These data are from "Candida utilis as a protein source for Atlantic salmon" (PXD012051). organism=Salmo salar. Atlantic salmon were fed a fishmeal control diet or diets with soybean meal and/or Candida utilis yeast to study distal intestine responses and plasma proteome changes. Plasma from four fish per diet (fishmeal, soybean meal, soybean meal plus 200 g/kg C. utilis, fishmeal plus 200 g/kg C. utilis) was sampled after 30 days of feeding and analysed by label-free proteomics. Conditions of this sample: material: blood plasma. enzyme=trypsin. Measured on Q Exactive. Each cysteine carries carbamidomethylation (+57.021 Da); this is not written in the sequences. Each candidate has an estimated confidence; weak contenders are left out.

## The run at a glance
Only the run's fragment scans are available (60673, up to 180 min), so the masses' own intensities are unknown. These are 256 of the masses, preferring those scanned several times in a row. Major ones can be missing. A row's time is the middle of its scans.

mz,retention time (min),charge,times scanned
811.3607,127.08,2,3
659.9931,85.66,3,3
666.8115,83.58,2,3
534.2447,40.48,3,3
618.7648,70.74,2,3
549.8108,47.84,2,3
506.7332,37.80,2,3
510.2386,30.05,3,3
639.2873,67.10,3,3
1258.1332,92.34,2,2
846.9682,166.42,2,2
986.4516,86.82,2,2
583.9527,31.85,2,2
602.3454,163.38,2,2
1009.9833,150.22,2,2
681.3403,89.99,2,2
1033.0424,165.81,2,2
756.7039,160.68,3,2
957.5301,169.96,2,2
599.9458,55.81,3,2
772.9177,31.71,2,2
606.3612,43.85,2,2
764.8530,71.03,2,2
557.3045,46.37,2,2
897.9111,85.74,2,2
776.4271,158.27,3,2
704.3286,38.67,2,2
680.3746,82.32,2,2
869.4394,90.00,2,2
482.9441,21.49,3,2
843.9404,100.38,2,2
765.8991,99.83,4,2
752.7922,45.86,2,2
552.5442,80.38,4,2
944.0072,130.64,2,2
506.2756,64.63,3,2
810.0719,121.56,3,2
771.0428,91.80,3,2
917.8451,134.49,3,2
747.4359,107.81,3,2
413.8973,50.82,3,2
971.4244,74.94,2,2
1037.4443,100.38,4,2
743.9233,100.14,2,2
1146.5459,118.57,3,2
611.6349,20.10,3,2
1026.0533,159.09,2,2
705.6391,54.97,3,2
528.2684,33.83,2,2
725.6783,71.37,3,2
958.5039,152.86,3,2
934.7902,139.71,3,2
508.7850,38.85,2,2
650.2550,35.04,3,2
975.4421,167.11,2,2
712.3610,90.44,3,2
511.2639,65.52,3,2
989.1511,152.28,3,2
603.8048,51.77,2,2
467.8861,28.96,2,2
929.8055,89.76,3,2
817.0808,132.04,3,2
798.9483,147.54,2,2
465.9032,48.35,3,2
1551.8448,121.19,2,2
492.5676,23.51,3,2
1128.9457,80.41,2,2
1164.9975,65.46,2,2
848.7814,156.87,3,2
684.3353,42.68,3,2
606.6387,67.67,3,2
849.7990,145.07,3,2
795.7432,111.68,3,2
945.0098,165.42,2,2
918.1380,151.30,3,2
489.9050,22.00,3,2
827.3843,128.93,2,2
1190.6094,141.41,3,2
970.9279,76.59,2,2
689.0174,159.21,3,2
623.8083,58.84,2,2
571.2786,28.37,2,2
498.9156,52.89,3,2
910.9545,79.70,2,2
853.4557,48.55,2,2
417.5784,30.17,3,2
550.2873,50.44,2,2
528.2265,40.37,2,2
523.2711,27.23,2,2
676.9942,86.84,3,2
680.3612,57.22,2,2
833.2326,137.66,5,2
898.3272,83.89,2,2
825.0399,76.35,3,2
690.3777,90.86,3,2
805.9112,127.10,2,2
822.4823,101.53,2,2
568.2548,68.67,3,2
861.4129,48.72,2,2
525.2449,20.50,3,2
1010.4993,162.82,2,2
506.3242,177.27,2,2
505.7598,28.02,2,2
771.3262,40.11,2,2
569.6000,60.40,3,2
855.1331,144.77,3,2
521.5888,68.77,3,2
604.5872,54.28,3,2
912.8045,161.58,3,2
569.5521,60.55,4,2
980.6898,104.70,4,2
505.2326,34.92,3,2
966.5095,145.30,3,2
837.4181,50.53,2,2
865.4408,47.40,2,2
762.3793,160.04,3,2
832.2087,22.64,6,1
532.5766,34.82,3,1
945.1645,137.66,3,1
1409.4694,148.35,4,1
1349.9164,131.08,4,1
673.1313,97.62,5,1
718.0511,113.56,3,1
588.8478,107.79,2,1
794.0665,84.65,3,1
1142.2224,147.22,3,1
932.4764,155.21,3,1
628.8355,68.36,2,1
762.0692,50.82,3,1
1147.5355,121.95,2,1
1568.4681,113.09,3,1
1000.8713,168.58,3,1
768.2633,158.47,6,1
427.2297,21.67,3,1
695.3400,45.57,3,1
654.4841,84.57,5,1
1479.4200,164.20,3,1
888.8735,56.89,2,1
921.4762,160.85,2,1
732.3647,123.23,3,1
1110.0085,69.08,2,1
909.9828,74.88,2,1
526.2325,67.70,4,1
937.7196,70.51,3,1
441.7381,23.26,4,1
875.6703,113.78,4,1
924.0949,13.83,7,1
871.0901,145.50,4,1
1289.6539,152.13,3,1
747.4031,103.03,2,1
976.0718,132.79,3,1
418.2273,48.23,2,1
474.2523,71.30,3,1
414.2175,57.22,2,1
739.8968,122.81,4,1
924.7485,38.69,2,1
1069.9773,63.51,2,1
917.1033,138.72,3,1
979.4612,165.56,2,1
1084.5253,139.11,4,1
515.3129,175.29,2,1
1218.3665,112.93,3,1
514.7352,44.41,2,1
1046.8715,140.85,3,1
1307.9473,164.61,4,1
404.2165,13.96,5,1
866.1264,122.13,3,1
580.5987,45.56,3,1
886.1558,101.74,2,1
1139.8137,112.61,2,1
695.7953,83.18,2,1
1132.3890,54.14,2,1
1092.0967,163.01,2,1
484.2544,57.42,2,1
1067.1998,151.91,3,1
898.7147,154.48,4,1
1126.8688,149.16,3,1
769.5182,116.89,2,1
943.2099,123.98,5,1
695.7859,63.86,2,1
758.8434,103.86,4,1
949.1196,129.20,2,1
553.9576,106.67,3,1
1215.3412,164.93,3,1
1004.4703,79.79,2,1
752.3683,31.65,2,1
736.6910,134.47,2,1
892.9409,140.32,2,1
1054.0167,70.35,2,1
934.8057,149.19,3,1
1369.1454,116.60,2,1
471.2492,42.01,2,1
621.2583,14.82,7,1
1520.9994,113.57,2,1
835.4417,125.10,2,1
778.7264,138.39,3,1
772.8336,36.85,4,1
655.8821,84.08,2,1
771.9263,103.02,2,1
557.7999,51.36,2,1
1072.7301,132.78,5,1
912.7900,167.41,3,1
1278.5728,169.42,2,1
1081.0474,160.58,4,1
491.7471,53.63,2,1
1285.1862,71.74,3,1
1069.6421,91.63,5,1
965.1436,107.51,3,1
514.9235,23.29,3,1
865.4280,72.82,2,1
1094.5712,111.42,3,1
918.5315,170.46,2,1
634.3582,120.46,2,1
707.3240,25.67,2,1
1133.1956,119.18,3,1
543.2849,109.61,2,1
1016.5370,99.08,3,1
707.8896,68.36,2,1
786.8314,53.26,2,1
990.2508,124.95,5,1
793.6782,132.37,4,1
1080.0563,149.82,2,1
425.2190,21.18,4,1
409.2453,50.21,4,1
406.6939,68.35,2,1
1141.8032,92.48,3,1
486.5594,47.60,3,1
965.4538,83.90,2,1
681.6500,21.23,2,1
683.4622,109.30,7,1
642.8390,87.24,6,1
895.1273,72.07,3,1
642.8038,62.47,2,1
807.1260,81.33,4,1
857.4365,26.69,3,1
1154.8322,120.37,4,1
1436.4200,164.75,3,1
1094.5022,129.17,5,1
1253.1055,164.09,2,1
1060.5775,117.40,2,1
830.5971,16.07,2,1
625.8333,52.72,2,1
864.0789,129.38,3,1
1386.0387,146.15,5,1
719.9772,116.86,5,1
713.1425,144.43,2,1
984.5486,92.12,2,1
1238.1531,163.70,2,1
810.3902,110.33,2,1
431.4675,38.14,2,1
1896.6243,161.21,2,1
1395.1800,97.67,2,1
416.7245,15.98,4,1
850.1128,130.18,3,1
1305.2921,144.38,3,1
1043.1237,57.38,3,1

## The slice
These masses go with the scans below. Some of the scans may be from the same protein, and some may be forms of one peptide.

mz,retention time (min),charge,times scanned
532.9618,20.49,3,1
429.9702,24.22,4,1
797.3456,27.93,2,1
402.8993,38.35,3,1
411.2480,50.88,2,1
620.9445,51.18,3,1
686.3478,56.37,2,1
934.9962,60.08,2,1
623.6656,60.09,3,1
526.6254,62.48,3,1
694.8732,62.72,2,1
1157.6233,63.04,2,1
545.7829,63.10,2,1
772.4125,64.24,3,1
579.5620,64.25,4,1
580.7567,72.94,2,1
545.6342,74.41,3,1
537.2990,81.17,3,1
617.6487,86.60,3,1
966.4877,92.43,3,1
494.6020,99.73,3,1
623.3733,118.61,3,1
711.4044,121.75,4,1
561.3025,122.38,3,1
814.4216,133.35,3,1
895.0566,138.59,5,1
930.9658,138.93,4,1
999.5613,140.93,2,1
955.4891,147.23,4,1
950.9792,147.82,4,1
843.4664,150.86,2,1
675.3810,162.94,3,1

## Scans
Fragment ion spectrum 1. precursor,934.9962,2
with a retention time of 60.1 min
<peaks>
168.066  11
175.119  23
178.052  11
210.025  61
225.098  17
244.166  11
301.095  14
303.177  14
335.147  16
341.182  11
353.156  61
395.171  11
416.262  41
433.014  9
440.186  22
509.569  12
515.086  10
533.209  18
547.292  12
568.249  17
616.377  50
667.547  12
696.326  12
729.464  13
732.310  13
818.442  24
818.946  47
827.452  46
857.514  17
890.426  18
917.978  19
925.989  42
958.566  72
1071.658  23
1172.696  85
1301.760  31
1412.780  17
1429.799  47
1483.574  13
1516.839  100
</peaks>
Top hit: TNHSQETLTQITVLQR
Estimated confidence: confident, 99%
Next best: none
From: Leucine-rich repeat-containing protein DDB_G0290503 isoform X1 (LOC106569441, A0ABM3CUI0)
Peak identities:
  175.119 y1
  225.098 int(HS)
  303.177 y2
  335.147 b3-18
  353.156 b3
  416.262 y3
  440.186 b4
  568.249 b5
  616.377 y5
  729.464 y6
  818.442 y14-18^2+
  818.946 y14-17^2+
  827.452 y14^2+
  857.514 y7
  925.989 p-18^2+
  958.566 y8
  1071.658 y9
  1172.696 y10
  1301.760 y11
  1412.780 y12-17
  1429.799 y12
  1516.839 y13

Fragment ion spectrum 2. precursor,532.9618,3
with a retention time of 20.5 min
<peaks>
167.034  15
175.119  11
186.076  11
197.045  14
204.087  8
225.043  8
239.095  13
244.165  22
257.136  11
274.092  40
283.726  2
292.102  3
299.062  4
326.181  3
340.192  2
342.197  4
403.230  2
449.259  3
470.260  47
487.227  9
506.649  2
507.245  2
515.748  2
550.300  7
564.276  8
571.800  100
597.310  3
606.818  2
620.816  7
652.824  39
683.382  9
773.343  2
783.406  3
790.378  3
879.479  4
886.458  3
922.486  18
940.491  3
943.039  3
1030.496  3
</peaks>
Top hit: SRQDTQGKEPIIPK
Estimated confidence: fairly confident, 90%
Next best: none
From: Haptoglobin-like (LOC106598822, A0A1S3R0A6)
Peak identities:
  244.165 y2
  487.227 b4
  515.748 b9^2+
  564.276 b10^2+
  620.816 b11^2+
  1030.496 b9

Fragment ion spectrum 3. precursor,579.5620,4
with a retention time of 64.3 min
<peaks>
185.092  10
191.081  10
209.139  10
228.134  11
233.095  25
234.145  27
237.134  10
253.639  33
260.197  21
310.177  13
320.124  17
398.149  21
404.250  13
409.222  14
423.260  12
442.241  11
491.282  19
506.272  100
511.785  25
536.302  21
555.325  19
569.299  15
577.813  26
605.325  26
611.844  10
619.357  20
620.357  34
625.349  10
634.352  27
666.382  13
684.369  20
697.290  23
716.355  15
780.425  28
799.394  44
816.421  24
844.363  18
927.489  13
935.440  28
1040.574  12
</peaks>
Top hit: VRGELEDKINLLN(+0.98)SQNSGISK
Estimated confidence: leaning, 80%
Next best: VRGELEDKINLLNSQ(+0.98)NSGISK - doubtful, 10%
Too few site-determining ions to place the modification firmly.
From: Leucine-rich repeat-containing protein DDB_G0290503 isoform X1 (LOC106569441, A0ABM3CUI0)
Peak identities for the leading candidate:
  228.134 int(IN)
  234.145 y2
  404.250 y4
  442.241 b4
  491.282 y5
  511.785 b9-18^2+
  555.325 b5
  569.299 b10-17^2+
  577.813 b10^2+
  605.325 y6
  625.349 b11-18^2+
  634.352 b11^2+
  684.369 b6
  716.355 y7-17
  799.394 b7
  927.489 b8
  935.440 y9
  1040.574 b9

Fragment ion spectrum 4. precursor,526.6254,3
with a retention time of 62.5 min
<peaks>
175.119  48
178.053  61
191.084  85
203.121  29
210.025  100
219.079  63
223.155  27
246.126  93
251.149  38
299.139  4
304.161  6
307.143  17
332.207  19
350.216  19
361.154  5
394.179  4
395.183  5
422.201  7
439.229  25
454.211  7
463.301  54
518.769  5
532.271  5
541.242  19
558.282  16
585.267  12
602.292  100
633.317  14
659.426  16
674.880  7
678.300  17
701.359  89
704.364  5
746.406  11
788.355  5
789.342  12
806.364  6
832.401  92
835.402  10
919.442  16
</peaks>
Top hit: HLVLPVIQHSFCK
Estimated confidence: confident, 99%
Next best: none
From: a variant or close relative of Haptoglobin-like (LOC106598822, A0A1S3R0A6)
Peak identities:
  223.155 a2
  251.149 b2
  307.143 y2
  332.207 b3-18
  350.216 b3
  454.211 y3
  463.301 b4
  541.242 y4
  558.282 y9^2+
  659.426 b6
  678.300 y5
  788.355 y6-18
  789.342 y6-17
  806.364 y6
  919.442 y7

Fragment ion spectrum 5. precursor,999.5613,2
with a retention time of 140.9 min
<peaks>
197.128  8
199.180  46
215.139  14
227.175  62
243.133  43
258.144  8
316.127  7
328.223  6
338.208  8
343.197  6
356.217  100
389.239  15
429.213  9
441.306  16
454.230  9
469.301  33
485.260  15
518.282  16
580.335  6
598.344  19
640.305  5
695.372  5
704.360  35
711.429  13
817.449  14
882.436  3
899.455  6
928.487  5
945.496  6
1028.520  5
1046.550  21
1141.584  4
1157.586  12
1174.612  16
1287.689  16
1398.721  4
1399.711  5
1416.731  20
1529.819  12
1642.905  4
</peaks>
Top hit: ILEIIELQTQIWELEK
Estimated confidence: confident, 99%
Next best: none
From: Leucine-rich repeat-containing protein DDB_G0290503 isoform X1 (LOC106569441, A0ABM3CUI0)
Peak identities:
  199.180 a2
  215.139 int(LE-28)
  227.175 b2
  243.133 int(LE)
  258.144 y2-18
  316.127 int(WE)
  328.223 a3
  338.208 b3-18
  343.197 int(LQT)
  356.217 b3
  389.239 y3
  429.213 int(IWE)
  441.306 a4
  469.301 b4
  485.260 int(EIIE)
  518.282 y4
  704.360 y5
  711.429 b6
  817.449 y6
  945.496 y7
  1046.550 y8
  1157.586 y9-17
  1174.612 y9
  1287.689 y10
  1398.721 y11-18
  1399.711 y11-17
  1416.731 y11
  1529.819 y12
  1642.905 y13

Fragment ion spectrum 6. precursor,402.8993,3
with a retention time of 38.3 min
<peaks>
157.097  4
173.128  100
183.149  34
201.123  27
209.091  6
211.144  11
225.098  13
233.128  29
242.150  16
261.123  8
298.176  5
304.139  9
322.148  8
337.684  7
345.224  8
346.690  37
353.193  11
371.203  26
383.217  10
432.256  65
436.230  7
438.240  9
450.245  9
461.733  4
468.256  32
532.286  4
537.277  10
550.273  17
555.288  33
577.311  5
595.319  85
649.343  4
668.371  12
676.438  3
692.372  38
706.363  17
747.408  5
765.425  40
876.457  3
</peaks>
Top hit: QLTVGLPPEPR
Estimated confidence: tentative, 45%
Next best: none
From: Phosphorylase b kinase regulatory subunit (LOC106574897, A0ABM3D9I3), if the peptide is right
Peak identities:
  242.150 b2
  383.217 y7^2+
  577.311 y5-18
  595.319 y5
  747.408 y7-18
  765.425 y7

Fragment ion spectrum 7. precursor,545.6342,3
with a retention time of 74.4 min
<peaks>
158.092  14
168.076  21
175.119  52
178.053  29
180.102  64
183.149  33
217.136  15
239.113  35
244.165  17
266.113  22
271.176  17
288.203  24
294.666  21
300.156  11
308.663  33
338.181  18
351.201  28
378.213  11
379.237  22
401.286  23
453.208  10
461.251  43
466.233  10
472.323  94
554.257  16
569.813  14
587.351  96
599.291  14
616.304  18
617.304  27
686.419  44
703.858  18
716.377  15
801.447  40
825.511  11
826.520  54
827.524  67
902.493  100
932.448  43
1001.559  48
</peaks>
Top hit: QGPITHVTDVDAILR
Estimated confidence: confident, 99%
Next best: none
From: Leucine-rich repeat-containing protein DDB_G0290503 isoform X1 (LOC106569441, A0ABM3CUI0)
Peak identities:
  158.092 a2
  168.076 b2-18
  175.119 y1
  239.113 int(TH)
  266.113 b3-17
  271.176 y2-17
  288.203 y2
  300.156 int(DAI)
  308.663 b6-18^2+
  338.181 int(THV)
  378.213 b4-18
  401.286 y3
  453.208 int(HVTD)
  466.233 b9-18^2+
  472.323 y4
  569.813 y10^2+
  587.351 y5
  617.304 b6-17
  686.419 y6
  716.377 b7-17
  801.447 y7
  902.493 y8
  932.448 b9-17
  1001.559 y9

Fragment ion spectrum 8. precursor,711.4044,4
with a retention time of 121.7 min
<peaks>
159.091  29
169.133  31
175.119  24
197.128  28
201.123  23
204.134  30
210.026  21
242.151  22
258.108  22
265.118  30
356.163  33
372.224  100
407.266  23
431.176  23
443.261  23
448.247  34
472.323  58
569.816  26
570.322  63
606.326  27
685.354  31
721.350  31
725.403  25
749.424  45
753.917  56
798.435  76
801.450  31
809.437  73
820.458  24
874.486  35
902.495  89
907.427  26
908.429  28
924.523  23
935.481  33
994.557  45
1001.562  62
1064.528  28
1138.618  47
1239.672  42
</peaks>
Top hit: DIKNVDLPVVLQGPITHVTDVDAILR at M+2
Estimated confidence: confident, 99%
Next best: none
From: Leucine-rich repeat-containing protein DDB_G0290503 isoform X1 (LOC106569441, A0ABM3CUI0)
Peak identities:
  169.133 int(PV-28)
  175.119 y1
  197.128 int(PV)
  201.123 a2
  242.151 int(LQ)
  431.176 int(TDVD)
  448.247 b8^2+
  472.323 y4
  569.816 y10^2+
  570.322 b5
  685.354 b6
  725.403 y13^2+
  753.917 y14^2+
  798.435 b7
  801.450 y7
  809.437 y15-17^2+
  874.486 y16^2+
  902.495 y8
  994.557 b9
  1001.562 y9
  1138.618 y10
  1239.672 y11

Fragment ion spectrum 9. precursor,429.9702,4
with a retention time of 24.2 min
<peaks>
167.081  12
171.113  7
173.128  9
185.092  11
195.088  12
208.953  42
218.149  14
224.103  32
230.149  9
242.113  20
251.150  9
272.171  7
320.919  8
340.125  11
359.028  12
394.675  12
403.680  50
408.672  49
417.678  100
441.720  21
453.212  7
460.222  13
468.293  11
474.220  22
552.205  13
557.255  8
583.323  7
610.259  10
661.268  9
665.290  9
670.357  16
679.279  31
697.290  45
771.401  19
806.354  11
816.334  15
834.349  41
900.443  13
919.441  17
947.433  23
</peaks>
Top hit: VKSATCGLETSDHIAK
Estimated confidence: fairly confident, 90%
Next best: none
From: Leucine-rich repeat-containing protein DDB_G0290503 isoform X1 (LOC106569441, A0ABM3CUI0)
Peak identities:
  218.149 y2
  441.720 y8-18^2+
  468.293 y4
  583.323 y5
  670.357 y6
  771.401 y7
  900.443 y8

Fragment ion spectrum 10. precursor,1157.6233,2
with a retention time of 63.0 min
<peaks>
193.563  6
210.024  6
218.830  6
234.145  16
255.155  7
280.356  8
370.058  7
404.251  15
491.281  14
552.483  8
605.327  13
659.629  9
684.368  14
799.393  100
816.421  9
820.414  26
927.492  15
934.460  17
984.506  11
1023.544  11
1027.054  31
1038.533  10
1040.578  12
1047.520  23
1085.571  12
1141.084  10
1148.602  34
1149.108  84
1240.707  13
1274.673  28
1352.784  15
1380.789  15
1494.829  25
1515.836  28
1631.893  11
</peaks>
Top hit: VRGELEDKINLLNSQNSGISK
Estimated confidence: confident, 99%
Next best: none
From: Leucine-rich repeat-containing protein DDB_G0290503 isoform X1 (LOC106569441, A0ABM3CUI0)
Peak identities:
  234.145 y2
  404.251 y4
  491.281 y5
  605.327 y6
  684.368 b6
  799.393 b7
  820.414 y8
  927.492 b8
  934.460 y9
  984.506 b18^2+
  1023.544 b9-17
  1040.578 b9
  1148.602 p-18^2+
  1149.108 p-17^2+
  1274.673 y12
  1352.784 a12
  1380.789 b12
  1494.829 b13
  1515.836 y14

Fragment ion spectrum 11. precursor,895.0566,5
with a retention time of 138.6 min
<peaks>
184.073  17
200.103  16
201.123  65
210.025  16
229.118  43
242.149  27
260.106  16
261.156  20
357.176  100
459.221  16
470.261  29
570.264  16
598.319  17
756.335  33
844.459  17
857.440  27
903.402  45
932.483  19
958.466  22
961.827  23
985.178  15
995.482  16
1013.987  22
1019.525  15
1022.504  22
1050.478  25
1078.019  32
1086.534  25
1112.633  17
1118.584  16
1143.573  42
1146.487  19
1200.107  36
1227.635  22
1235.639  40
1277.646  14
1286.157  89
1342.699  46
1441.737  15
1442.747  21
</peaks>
Top hit: DLQIQTTQQMQTTAAQITALLQ(+0.98)QVQDKEDEIDRVQAENK
Estimated confidence: tentative, 55%
Next best: DLQIQTTQQMQTTAAQITALLQQVQDKEDEIDRVQAENK at M+1 - doubtful, 10%; DLQIQTTQQMQTTAAQITALLQQ(+0.98)VQDKEDEIDRVQAENK - doubtful, 5%
From: Leucine-rich repeat-containing protein DDB_G0290503 isoform X1 (LOC106569441, A0ABM3CUI0), if the peptide is right
Peak identities for the leading candidate:
  200.103 int(AQ)
  201.123 a2
  229.118 b2
  242.149 int(LQ)
  260.106 int(QM)
  261.156 y2
  357.176 b3
  459.221 int(QTTQ)
  470.261 b4
  598.319 b5
  844.459 y7
  958.466 y16^2+
  961.827 y25^3+
  1013.987 y17-17^2+
  1022.504 y17^2+
  1078.019 y18-18^2+
  1143.573 y19^2+
  1200.107 y20^2+
  1235.639 y21^2+
  1277.646 y22-17^2+
  1286.157 y22^2+
  1342.699 y23^2+

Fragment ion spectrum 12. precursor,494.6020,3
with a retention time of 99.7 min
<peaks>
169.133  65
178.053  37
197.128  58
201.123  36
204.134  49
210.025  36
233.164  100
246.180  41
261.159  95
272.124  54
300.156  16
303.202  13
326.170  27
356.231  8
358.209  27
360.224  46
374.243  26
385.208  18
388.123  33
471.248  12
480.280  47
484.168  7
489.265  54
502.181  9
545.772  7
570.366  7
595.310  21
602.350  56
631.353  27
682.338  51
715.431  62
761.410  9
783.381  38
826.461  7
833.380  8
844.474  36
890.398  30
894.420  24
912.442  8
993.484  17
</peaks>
Top hit: FIIPVETSDSFVK
Estimated confidence: confident, 99%
Next best: none
From: Pentraxin family member (CRP, B5X672)
Peak identities:
  197.128 y3^2+
  233.164 a2
  246.180 y2
  261.159 b2
  326.170 int(PVE)
  356.231 b3-18
  374.243 b3
  480.280 y4
  545.772 y10-18^2+
  570.366 b5
  595.310 y5
  682.338 y6
  783.381 y7
  894.420 y8-18
  993.484 y9-18

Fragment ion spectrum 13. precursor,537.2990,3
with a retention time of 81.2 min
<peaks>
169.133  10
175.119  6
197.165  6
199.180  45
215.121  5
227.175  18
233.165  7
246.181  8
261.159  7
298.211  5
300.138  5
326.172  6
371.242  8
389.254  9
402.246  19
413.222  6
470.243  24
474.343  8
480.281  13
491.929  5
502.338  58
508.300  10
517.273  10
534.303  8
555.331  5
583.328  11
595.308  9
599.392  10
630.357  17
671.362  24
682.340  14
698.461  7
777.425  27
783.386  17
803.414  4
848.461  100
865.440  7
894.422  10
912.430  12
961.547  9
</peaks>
Compared with scan 12, the neutral mass is about 128.09 Da heavier. The peaks in common include scan 12's y2, y4, y5, y6 and y7. Moved by the same mass: scan 12's b2 to 389.254 (b3 here), b3 to 502.338 (b4 here), b5 to 698.461 (b6 here).
Top hit: KFIIPVETSDSFVK
Estimated confidence: confident, 99%
Next best: none
From: Pentraxin family member (CRP, B5X672)
Peak identities:
  246.181 y2
  326.172 int(PVE)
  371.242 b3-18
  389.254 b3
  474.343 a4
  480.281 y4
  502.338 b4
  595.308 y5
  599.392 b5
  682.340 y6
  698.461 b6
  783.386 y7
  894.422 y8-18
  912.430 y8
Apparently also in the isolation window: IIAFIDQVR, 2+, precursor 537.82. Ions: y1 175.119, b2 227.175, b3 298.211, y3 402.246, y4 517.273, y5 630.357, y6 777.425, y7 848.461, y8 961.547

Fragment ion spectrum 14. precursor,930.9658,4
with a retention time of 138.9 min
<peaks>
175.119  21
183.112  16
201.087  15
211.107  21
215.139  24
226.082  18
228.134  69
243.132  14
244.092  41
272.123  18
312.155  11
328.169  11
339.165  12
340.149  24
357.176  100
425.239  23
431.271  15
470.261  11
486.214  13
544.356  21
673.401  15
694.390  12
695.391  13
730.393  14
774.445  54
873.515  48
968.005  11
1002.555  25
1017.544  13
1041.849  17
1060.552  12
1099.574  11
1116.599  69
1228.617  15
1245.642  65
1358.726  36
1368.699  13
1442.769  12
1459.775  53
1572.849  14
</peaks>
Top hit: INELEGNSEGSDDSKIVVMMITLENEVTELQKR
Estimated confidence: fairly confident, 90%
Next best: none
From: Leucine-rich repeat-containing protein DDB_G0290503 isoform X1 (LOC106569441, A0ABM3CUI0)
Peak identities:
  175.119 y1
  211.107 b2-17
  215.139 int(IT)
  226.082 int(NE-18)
  228.134 b2
  243.132 int(EL)
  244.092 int(NE)
  339.165 b3-18
  340.149 b3-17
  357.176 b3
  431.271 y3
  470.261 b4
  544.356 y4
  673.401 y5
  730.393 y12^2+
  774.445 y6
  873.515 y7
  1002.555 y8
  1099.574 y9-17
  1116.599 y9
  1228.617 y10-17
  1245.642 y10
  1358.726 y11
  1459.775 y12
  1572.849 y13

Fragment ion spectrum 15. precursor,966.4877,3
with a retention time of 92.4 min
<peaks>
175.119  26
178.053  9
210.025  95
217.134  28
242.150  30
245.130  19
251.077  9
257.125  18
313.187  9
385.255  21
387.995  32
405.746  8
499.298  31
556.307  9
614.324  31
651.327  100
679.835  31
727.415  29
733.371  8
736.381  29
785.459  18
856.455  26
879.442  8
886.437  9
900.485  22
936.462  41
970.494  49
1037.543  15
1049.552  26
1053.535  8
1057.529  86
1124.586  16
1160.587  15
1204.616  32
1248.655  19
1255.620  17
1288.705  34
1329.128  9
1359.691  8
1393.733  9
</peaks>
Top hit: LQAQLEDKMSQLEQMSHDNGNLVLR
Estimated confidence: fairly confident, 90%
Next best: none
From: Leucine-rich repeat-containing protein DDB_G0290503 isoform X1 (LOC106569441, A0ABM3CUI0)
Peak identities:
  175.119 y1
  242.150 b2
  313.187 b3
  785.459 y7
  900.485 y8
  1037.543 y9
  1057.529 b9
  1124.586 y10
  1255.620 y11

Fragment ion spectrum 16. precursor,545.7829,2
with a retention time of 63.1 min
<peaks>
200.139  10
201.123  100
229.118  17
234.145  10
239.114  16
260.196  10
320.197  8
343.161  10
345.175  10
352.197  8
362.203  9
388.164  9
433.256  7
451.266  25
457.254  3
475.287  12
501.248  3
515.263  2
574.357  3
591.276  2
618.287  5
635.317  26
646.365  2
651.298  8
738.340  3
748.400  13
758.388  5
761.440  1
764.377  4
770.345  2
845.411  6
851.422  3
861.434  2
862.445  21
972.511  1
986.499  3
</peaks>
Top hit: DINLCLQSK
Estimated confidence: confident, 99%
Next best: none
From: Pentraxin family member (CRP, B5X672)
Peak identities:
  201.123 a2
  229.118 b2
  234.145 y2
  343.161 b3
  345.175 y3-17
  362.203 y3
  388.164 int(NLC)
  475.287 y4
  501.248 int(INLC)
  515.263 int(LCLQ)
  618.287 y5-17
  635.317 y5
  748.400 y6
  845.411 y7-17
  862.445 y7

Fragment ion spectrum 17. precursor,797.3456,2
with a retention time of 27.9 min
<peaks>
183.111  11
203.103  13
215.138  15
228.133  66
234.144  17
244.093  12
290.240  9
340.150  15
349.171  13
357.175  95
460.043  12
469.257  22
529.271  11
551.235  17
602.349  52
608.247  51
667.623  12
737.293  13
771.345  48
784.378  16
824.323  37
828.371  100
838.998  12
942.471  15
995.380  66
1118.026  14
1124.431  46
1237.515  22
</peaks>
Top hit: INELEGNSEGSDDSK
Estimated confidence: confident, 99%
Next best: none
From: Leucine-rich repeat-containing protein DDB_G0290503 isoform X1 (LOC106569441, A0ABM3CUI0)
Peak identities:
  228.133 b2
  234.144 y2
  244.093 int(NE)
  340.150 b3-17
  349.171 y3
  357.175 b3
  551.235 y5
  608.247 y6
  737.293 y7
  824.323 y8
  995.380 y10
  1124.431 y11
  1237.515 y12

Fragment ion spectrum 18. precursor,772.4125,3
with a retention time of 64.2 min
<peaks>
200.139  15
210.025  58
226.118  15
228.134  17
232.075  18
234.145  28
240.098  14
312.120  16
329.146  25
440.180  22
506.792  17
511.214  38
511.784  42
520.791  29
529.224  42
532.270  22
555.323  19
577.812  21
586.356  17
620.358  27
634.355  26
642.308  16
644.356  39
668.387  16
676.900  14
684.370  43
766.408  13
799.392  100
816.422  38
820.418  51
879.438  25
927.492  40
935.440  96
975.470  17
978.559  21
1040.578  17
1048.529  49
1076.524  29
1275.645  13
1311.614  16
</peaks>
Against scan 10, the neutral mass is about 0.98 Da heavier. Shared peaks include scan 10's b6, b7, b8, b9, y2 and y8. Shifted by that mass: that scan's y9 to 935.440, y12 to 1275.645.
Top hit: VRGELEDKINLLN(+0.98)SQNSGISK
Estimated confidence: confident, 98%
Next best: none
From: Leucine-rich repeat-containing protein DDB_G0290503 isoform X1 (LOC106569441, A0ABM3CUI0)
Peak identities:
  200.139 int(IN-28)
  228.134 int(IN)
  234.145 y2
  511.784 b9-18^2+
  520.791 b9^2+
  555.323 b5
  577.812 b10^2+
  634.355 b11^2+
  684.370 b6
  766.408 p-18^3+
  799.392 b7
  816.422 y15^2+
  820.418 y8
  927.492 b8
  935.440 y9
  1040.578 b9
  1048.529 y10
  1275.645 y12

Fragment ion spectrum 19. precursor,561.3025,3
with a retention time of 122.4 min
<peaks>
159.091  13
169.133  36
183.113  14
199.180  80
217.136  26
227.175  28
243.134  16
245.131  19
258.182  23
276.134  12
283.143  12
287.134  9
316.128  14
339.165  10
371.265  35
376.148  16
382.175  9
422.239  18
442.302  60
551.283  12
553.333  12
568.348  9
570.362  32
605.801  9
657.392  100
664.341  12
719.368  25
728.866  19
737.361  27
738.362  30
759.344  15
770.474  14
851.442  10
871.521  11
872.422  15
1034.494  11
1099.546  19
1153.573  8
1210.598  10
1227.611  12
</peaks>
Top hit: IIEVQNLIWEFQK with a sodium ion in place of a proton (+21.982 Da); the site is not settled
Estimated confidence: fairly confident, 90%
Next best: none
From: Leucine-rich repeat-containing protein DDB_G0290503 isoform X1 (LOC106569441, A0ABM3CUI0)
Peak identities:
  159.091 W immonium
  199.180 a2
  227.175 b2
  287.134 y4^2+
  422.239 y3
  605.801 y9-17^2+
  719.368 y11-18^2+
  759.344 y5
  872.422 y6
  1099.546 y8
  1210.598 y9-17
  1227.611 y9

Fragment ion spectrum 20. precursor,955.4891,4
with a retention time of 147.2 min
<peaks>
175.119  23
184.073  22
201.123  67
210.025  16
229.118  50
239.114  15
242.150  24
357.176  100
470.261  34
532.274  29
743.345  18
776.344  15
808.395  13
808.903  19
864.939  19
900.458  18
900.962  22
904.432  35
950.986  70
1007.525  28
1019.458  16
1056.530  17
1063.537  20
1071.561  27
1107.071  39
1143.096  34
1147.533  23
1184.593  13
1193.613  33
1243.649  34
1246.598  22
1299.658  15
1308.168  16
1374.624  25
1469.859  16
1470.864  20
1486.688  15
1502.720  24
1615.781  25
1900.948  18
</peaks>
Top hit: DLQIQTTQQM(+15.99)QTTAAQITALLQQVQDKEDEIDR at M+2
Estimated confidence: fairly confident, 85%
Next best: none
From: Leucine-rich repeat-containing protein DDB_G0290503 isoform X1 (LOC106569441, A0ABM3CUI0)
Peak identities:
  175.119 y1
  201.123 a2
  229.118 b2
  242.150 int(LQ)
  357.176 b3
  470.261 b4
  532.274 y4
  743.345 y12-17^2+
  776.344 y6
  808.395 y13^2+
  808.903 y13^2+ isotope
  864.939 y14^2+
  900.458 y15^2+
  900.962 y15^2+ isotope
  904.432 y7
  950.986 y16^2+
  1007.525 y17^2+
  1019.458 y8
  1056.530 b9
  1071.561 y18^2+
  1107.071 y19^2+
  1147.533 y9
  1184.593 y21-17^2+
  1243.649 y22^2+
  1246.598 y10
  1374.624 y11
  1502.720 y12
  1615.781 y13
  1900.948 y16

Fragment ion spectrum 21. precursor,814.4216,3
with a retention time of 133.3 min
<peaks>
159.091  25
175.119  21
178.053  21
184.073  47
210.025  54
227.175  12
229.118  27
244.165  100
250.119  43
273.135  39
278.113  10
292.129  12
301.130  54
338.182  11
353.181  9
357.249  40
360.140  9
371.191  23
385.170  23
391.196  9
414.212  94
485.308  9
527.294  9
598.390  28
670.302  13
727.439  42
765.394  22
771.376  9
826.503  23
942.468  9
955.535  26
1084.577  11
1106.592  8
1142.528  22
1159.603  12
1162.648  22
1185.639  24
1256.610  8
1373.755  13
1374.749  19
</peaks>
Top hit: NDEIEVQTISEVQPIRVM(+15.99)PAR at M+1
Estimated confidence: doubtful, 25%
Next best: TSTGNFLHVGVDSNELKIGDPIK - doubtful, 15%
From: Phosphorylase b kinase regulatory subunit (LOC106574897, A0ABM3D9I3), if the peptide is right
Peak identities for the leading candidate:
  175.119 y1
  955.535 y8

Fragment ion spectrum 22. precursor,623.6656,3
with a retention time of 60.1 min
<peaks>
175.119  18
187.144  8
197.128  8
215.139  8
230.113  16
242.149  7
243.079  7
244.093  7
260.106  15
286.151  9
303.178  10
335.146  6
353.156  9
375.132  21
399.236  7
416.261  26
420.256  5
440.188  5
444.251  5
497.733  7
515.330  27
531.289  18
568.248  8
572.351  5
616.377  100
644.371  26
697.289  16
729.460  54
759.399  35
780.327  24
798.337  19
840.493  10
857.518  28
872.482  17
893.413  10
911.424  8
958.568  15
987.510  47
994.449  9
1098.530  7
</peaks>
Same neutral mass as scan 1, in a different charge state and at about the same time. Shared peaks include scan 1's b5, y1, y2, y3, y5, y6, y7 and y8.
Top hit: TNHSQETLTQITVLQR
Estimated confidence: confident, 99%
Next best: none
From: Leucine-rich repeat-containing protein DDB_G0290503 isoform X1 (LOC106569441, A0ABM3CUI0)
Peak identities:
  175.119 y1
  187.144 int(TL-28)
  197.128 int(TL-18)
  215.139 int(TL)
  230.113 int(TQ)
  242.149 int(QI)
  286.151 y2-17
  303.178 y2
  335.146 b3-18
  353.156 b3
  399.236 y3-17
  416.261 y3
  420.256 y7-18^2+
  440.188 b4
  497.733 b9-18^2+
  515.330 y4
  568.248 b5
  616.377 y5
  697.289 b6
  729.460 y6
  780.327 b7-18
  798.337 b7
  840.493 y7-17
  857.518 y7
  893.413 b8-18
  911.424 b8
  958.568 y8
  994.449 b9-18
Apparently also in the isolation window: MQDIDLSATPR, 2+, precursor 623.81. Ions: b2 260.106, b3 375.132, y5 531.289, y6 644.371, y7 759.399, y8 872.482, y9 987.510

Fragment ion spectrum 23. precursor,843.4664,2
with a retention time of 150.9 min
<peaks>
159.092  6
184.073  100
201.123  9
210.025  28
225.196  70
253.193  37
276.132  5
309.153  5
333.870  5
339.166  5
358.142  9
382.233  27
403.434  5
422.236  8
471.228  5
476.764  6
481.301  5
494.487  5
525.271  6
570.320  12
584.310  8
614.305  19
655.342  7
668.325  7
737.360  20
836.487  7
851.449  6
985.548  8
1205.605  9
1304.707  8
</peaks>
Top hit: (+26.02)-IIEVQNLIWEFQK
Estimated confidence: fairly confident, 85%
Next best: none
From: Leucine-rich repeat-containing protein DDB_G0290503 isoform X1 (LOC106569441, A0ABM3CUI0)
Peak identities:
  159.092 W immonium
  225.196 a2
  253.193 b2
  276.132 int(FQ)
  382.233 b3
  422.236 y3
  481.301 b4
  737.360 y5
  836.487 b7
  1304.707 y10

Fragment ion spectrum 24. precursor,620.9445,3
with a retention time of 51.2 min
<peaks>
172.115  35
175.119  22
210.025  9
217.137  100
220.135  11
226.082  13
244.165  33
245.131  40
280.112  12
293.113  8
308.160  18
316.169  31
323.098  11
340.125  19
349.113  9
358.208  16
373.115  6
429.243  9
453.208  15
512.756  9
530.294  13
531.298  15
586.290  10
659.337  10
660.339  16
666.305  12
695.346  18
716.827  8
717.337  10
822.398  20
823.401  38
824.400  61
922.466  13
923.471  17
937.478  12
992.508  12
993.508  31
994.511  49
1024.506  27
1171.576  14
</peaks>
Top hit: ENNATCFSLENKYDR
Estimated confidence: confident, 99%
Next best: none
From: Leucine-rich repeat-containing protein DDB_G0290503 isoform X1 (LOC106569441, A0ABM3CUI0)
Peak identities:
  175.119 y1
  226.082 b2-18
  340.125 b3-18
  453.208 y3
  512.756 y8^2+
  586.290 y9^2+
  666.305 y10^2+
  695.346 y5
  716.827 y11^2+
  937.478 y7
  1024.506 y8
  1171.576 y9

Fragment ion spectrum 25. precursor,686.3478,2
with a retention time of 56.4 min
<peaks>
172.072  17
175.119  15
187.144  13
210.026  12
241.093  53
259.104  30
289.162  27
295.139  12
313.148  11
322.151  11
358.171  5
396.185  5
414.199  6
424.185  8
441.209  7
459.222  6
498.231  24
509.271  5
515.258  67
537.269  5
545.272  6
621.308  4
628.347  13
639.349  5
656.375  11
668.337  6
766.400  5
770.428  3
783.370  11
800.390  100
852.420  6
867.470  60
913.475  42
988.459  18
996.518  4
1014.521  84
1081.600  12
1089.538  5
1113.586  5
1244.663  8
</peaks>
Top hit: GNSVTIN(+0.98)GLPENR
Estimated confidence: fairly confident, 95%
Next best: none
From: Pentraxin family member (CRP, B5X672)
Peak identities:
  172.072 b2
  175.119 y1
  241.093 b3-18
  259.104 b3
  289.162 y2
  358.171 b4
  441.209 b5-18
  459.222 b5
  498.231 y4-17
  515.258 y4
  628.347 y5
  668.337 y6-17
  783.370 y7-17
  800.390 y7
  913.475 y8
  996.518 y9-18
  1014.521 y9
  1113.586 y10

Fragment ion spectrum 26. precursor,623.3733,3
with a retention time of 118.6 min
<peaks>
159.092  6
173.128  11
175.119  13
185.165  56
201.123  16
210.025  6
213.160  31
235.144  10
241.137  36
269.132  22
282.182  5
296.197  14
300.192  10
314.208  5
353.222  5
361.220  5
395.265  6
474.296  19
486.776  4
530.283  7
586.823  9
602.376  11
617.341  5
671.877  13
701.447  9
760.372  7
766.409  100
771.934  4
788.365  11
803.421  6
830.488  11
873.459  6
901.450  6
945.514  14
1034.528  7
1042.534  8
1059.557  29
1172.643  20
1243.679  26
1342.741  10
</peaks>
Top hit: LVLSIVALNDEVKWLR
Estimated confidence: confident, 99%
Next best: none
From: Leucine-rich repeat-containing protein DDB_G0290503 isoform X1 (LOC106569441, A0ABM3CUI0)
Peak identities:
  159.092 W immonium
  173.128 int(LS-28)
  175.119 y1
  185.165 a2
  201.123 int(LS)
  213.160 b2
  282.182 int(VLS-18)
  296.197 int(LSI-18)
  300.192 int(VLS)
  314.208 int(LSI)
  395.265 b4-18
  530.283 y8^2+
  586.823 y9^2+
  602.376 y4
  671.877 y11^2+
  701.447 y5
  771.934 y13^2+
  830.488 y6
  945.514 y7
  1042.534 y8-17
  1059.557 y8
  1172.643 y9
  1243.679 y10
  1342.741 y11

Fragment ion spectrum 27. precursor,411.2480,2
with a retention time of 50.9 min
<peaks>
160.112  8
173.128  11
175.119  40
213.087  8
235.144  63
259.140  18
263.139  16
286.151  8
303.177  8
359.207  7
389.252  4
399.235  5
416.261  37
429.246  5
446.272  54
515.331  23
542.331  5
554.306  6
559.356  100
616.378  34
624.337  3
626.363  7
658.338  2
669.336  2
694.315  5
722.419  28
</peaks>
Top hit: VYLGITR
Estimated confidence: confident, 99%
Next best: none
From: Haptoglobin-like (LOC106598822, A0A1S3R0A6)
Peak identities:
  175.119 y1
  235.144 a2
  259.140 y2-17
  263.139 b2
  389.252 y3
  429.246 y4-17
  446.272 y4
  542.331 y5-17
  559.356 y5
  722.419 y6

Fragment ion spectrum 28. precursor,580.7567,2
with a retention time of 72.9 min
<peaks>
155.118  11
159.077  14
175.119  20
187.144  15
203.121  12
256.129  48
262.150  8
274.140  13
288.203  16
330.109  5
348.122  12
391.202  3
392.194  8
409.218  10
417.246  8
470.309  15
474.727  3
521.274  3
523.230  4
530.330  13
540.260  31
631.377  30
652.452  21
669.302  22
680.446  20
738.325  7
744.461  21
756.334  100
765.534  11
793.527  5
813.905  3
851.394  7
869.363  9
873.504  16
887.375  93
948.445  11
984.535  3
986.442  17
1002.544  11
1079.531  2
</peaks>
Top hit: SSVMSEMFSR
Estimated confidence: confident, 99%
Next best: none
From: Haptoglobin-like (LOC106598822, A0A1S3R0A6)
Peak identities:
  175.119 y1
  256.129 b3-18
  262.150 y2
  274.140 b3
  330.109 int(MSE-18)
  348.122 int(MSE)
  392.194 y3-17
  409.218 y3
  523.230 y4-17
  540.260 y4
  669.302 y5
  738.325 y6-18
  756.334 y6
  869.363 y7-18
  887.375 y7
  986.442 y8
Apparently also in the isolation window: RLTVPILPNSECTLK, 3+, precursor 580.99. Ions: b4 470.309, y4 521.274, b6 680.446, b7 793.527, y7 851.394, y8 948.445

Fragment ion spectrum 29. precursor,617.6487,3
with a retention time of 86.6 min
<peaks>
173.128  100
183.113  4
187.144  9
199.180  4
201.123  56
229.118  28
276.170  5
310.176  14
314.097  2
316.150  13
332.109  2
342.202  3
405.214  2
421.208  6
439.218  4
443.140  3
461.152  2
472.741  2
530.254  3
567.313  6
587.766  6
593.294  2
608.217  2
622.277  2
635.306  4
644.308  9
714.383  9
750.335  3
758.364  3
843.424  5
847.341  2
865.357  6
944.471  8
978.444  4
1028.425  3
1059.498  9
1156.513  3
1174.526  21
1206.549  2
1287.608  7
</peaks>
Top hit: VELMVVDSAGNVDMNKK at M+2
Estimated confidence: doubtful, 25%
Next best: none
From: C-type lectin domain-containing protein (LOC106602216, A0ABM3F5I2), if the peptide is right
Peak identities:
  201.123 a2
  229.118 b2
  342.202 b3
  635.306 y5
  944.471 b9

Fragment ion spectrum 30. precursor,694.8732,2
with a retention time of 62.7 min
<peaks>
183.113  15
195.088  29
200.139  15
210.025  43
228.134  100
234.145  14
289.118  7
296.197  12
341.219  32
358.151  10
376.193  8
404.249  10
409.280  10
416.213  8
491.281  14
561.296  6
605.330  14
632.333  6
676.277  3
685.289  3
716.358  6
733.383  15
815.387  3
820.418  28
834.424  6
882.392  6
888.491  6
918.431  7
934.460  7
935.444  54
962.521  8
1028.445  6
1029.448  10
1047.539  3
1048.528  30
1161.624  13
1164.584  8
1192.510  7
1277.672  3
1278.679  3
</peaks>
Relative to scan 18, this peptide measures about 926.48 Da lighter. The peaks in common include scan 18's y2, y8, y9 and y10.
Top hit: INLLN(+0.98)SQNSGISK
Estimated confidence: confident, 99%
Next best: none
From: Leucine-rich repeat-containing protein DDB_G0290503 isoform X1 (LOC106569441, A0ABM3CUI0)
Peak identities:
  200.139 a2
  228.134 b2
  234.145 y2
  341.219 b3
  404.249 y4
  491.281 y5
  605.330 y6
  716.358 y7-17
  733.383 y7
  820.418 y8
  935.444 y9
  1048.528 y10
  1161.624 y11

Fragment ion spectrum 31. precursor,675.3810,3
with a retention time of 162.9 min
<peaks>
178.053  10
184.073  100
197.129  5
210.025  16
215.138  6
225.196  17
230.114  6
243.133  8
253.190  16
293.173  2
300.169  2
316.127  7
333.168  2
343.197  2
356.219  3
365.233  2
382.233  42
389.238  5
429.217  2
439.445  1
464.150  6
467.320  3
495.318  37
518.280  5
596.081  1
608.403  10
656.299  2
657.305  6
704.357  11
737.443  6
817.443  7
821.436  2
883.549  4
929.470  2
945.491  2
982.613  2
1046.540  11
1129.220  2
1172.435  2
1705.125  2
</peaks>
Compared with scan 5, the neutral mass is about 26.01 Da heavier. The peaks in common include that scan's y3, y4, y5, y6 and y8. Moved by the same mass: that scan's b2 to 253.190, b3 to 382.233, b4 to 495.318, b6 to 737.443.
Top hit: (+26.02)-ILEIIELQTQIWELEK
Estimated confidence: fairly confident, 90%
Next best: none
From: Leucine-rich repeat-containing protein DDB_G0290503 isoform X1 (LOC106569441, A0ABM3CUI0)
Peak identities:
  215.138 int(LE-28)
  225.196 a2
  230.114 int(QT)
  243.133 int(LE)
  253.190 b2
  300.169 int(IW)
  316.127 int(WE)
  343.197 int(LQT)
  356.219 int(LEI)
  382.233 b3
  389.238 y3
  467.320 a4
  495.318 b4
  518.280 y4
  608.403 b5
  704.357 y5
  737.443 b6
  817.443 y6
  1046.540 y8

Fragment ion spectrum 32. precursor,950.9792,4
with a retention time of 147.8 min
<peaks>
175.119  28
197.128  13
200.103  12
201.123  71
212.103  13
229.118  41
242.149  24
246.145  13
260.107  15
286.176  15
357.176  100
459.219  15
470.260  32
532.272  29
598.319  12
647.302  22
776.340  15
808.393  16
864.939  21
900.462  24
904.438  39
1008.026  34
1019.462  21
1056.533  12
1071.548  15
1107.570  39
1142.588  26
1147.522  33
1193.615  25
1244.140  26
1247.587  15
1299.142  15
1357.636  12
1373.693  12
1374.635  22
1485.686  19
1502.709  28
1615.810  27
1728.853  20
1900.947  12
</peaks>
Top hit: DLQIQTTQQMQTTAAQITALLQQVQDKEDEIDR
Estimated confidence: confident, 99%
Next best: none
From: Leucine-rich repeat-containing protein DDB_G0290503 isoform X1 (LOC106569441, A0ABM3CUI0)
Peak identities:
  175.119 y1
  200.103 int(AQ)
  201.123 a2
  229.118 b2
  242.149 int(LQ)
  260.107 int(QM)
  286.176 int(ITA)
  357.176 b3
  459.219 int(QTTQ)
  470.260 b4
  532.272 y4
  598.319 b5
  647.302 y5
  776.340 y6
  808.393 y13^2+
  864.939 y14^2+
  900.462 y15^2+
  904.438 y7
  1019.462 y8
  1056.533 b9
  1071.548 y18^2+
  1142.588 y20^2+
  1147.522 y9
  1299.142 y23-17^2+
  1357.636 y11-17
  1374.635 y11
  1485.686 y12-17
  1502.709 y12
  1615.810 y13
  1900.947 b17

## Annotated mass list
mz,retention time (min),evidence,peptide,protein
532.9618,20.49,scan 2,SRQDTQGKEPIIPK,Haptoglobin-like (A0A1S3R0A6)
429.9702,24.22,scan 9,VKSATCGLETSDHIAK,Leucine-rich repeat-containing protein DDB_G0290503 isoform X1 (A0ABM3CUI0)
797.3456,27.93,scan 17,INELEGNSEGSDDSK,Leucine-rich repeat-containing protein DDB_G0290503 isoform X1 (A0ABM3CUI0)
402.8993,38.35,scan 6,QLTVGLPPEPR (only a guess),"Phosphorylase b kinase regulatory subunit (A0ABM3D9I3), if the peptide is right"
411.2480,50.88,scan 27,VYLGITR,Haptoglobin-like (A0A1S3R0A6)
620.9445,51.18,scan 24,ENNATCFSLENKYDR,Leucine-rich repeat-containing protein DDB_G0290503 isoform X1 (A0ABM3CUI0)
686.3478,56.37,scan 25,GNSVTIN(+0.98)GLPENR,CRP
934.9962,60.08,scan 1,TNHSQETLTQITVLQR,Leucine-rich repeat-containing protein DDB_G0290503 isoform X1 (A0ABM3CUI0)
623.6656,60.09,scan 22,TNHSQETLTQITVLQR,Leucine-rich repeat-containing protein DDB_G0290503 isoform X1 (A0ABM3CUI0)
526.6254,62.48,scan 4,HLVLPVIQHSFCK,a variant or close relative of Haptoglobin-like (A0A1S3R0A6)
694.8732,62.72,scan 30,INLLN(+0.98)SQNSGISK,Leucine-rich repeat-containing protein DDB_G0290503 isoform X1 (A0ABM3CUI0)
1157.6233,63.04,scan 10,VRGELEDKINLLNSQNSGISK,Leucine-rich repeat-containing protein DDB_G0290503 isoform X1 (A0ABM3CUI0)
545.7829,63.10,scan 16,DINLCLQSK,CRP
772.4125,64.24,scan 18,VRGELEDKINLLN(+0.98)SQNSGISK,Leucine-rich repeat-containing protein DDB_G0290503 isoform X1 (A0ABM3CUI0)
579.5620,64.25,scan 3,VRGELEDKINLLN(+0.98)SQNSGISK (site uncertain),Leucine-rich repeat-containing protein DDB_G0290503 isoform X1 (A0ABM3CUI0)
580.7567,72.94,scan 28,SSVMSEMFSR,Haptoglobin-like (A0A1S3R0A6)
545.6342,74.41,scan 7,QGPITHVTDVDAILR,Leucine-rich repeat-containing protein DDB_G0290503 isoform X1 (A0ABM3CUI0)
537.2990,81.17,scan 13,KFIIPVETSDSFVK,CRP
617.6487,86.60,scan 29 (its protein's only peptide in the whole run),VELMVVDSAGNVDMNKK at M+2 (only a guess),"C-type lectin domain-containing protein (A0ABM3F5I2), if the peptide is right (rests on one peptide)"
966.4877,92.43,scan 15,LQAQLEDKMSQLEQMSHDNGNLVLR,Leucine-rich repeat-containing protein DDB_G0290503 isoform X1 (A0ABM3CUI0)
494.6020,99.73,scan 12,FIIPVETSDSFVK,CRP
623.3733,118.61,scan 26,LVLSIVALNDEVKWLR,Leucine-rich repeat-containing protein DDB_G0290503 isoform X1 (A0ABM3CUI0)
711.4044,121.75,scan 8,DIKNVDLPVVLQGPITHVTDVDAILR at M+2,Leucine-rich repeat-containing protein DDB_G0290503 isoform X1 (A0ABM3CUI0)
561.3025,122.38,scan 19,"IIEVQNLIWEFQK, carrying a sodium ion in place of a proton (+21.982 Da) at an undetermined site",Leucine-rich repeat-containing protein DDB_G0290503 isoform X1 (A0ABM3CUI0)
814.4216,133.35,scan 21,NDEIEVQTISEVQPIRVM(+15.99)PAR at M+1 (only a guess),"Phosphorylase b kinase regulatory subunit (A0ABM3D9I3), if the peptide is right"
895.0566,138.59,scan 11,DLQIQTTQQMQTTAAQITALLQ(+0.98)QVQDKEDEIDRVQAENK (uncertain),"Leucine-rich repeat-containing protein DDB_G0290503 isoform X1 (A0ABM3CUI0), if the peptide is right"
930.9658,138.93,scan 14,INELEGNSEGSDDSKIVVMMITLENEVTELQKR,Leucine-rich repeat-containing protein DDB_G0290503 isoform X1 (A0ABM3CUI0)
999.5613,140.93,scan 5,ILEIIELQTQIWELEK,Leucine-rich repeat-containing protein DDB_G0290503 isoform X1 (A0ABM3CUI0)
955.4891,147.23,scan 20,DLQIQTTQQM(+15.99)QTTAAQITALLQQVQDKEDEIDR at M+2,Leucine-rich repeat-containing protein DDB_G0290503 isoform X1 (A0ABM3CUI0)
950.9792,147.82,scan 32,DLQIQTTQQMQTTAAQITALLQQVQDKEDEIDR,Leucine-rich repeat-containing protein DDB_G0290503 isoform X1 (A0ABM3CUI0)
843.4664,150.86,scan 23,(+26.02)-IIEVQNLIWEFQK,Leucine-rich repeat-containing protein DDB_G0290503 isoform X1 (A0ABM3CUI0)
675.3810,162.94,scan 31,(+26.02)-ILEIIELQTQIWELEK,Leucine-rich repeat-containing protein DDB_G0290503 isoform X1 (A0ABM3CUI0)

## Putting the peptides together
- Scans 1, 3, 5, 7, 8, 9, 10, 14, 15, 17, 18, 19, 20, 22, 23, 24, 26, 30, 31 and 32: 14 peptides of Leucine-rich repeat-containing protein DDB_G0290503 isoform X1 (LOC106569441, A0ABM3CUI0). These scans cover residues 40-65, 125-165, 220-251, 257-289, 404-436, 450-501 and 547-559 of its 2322 residues. Scan 11 may belong here too.
- Scans 2, 4, 27 and 28: 4 peptides of Haptoglobin-like (LOC106598822, A0A1S3R0A6) or of its close relatives.
- Scans 12, 13, 16 and 25: 4 peptides of Pentraxin family member (CRP, B5X672). These scans cover residues 32-45, 84-92 and 101-113 of its 231 residues.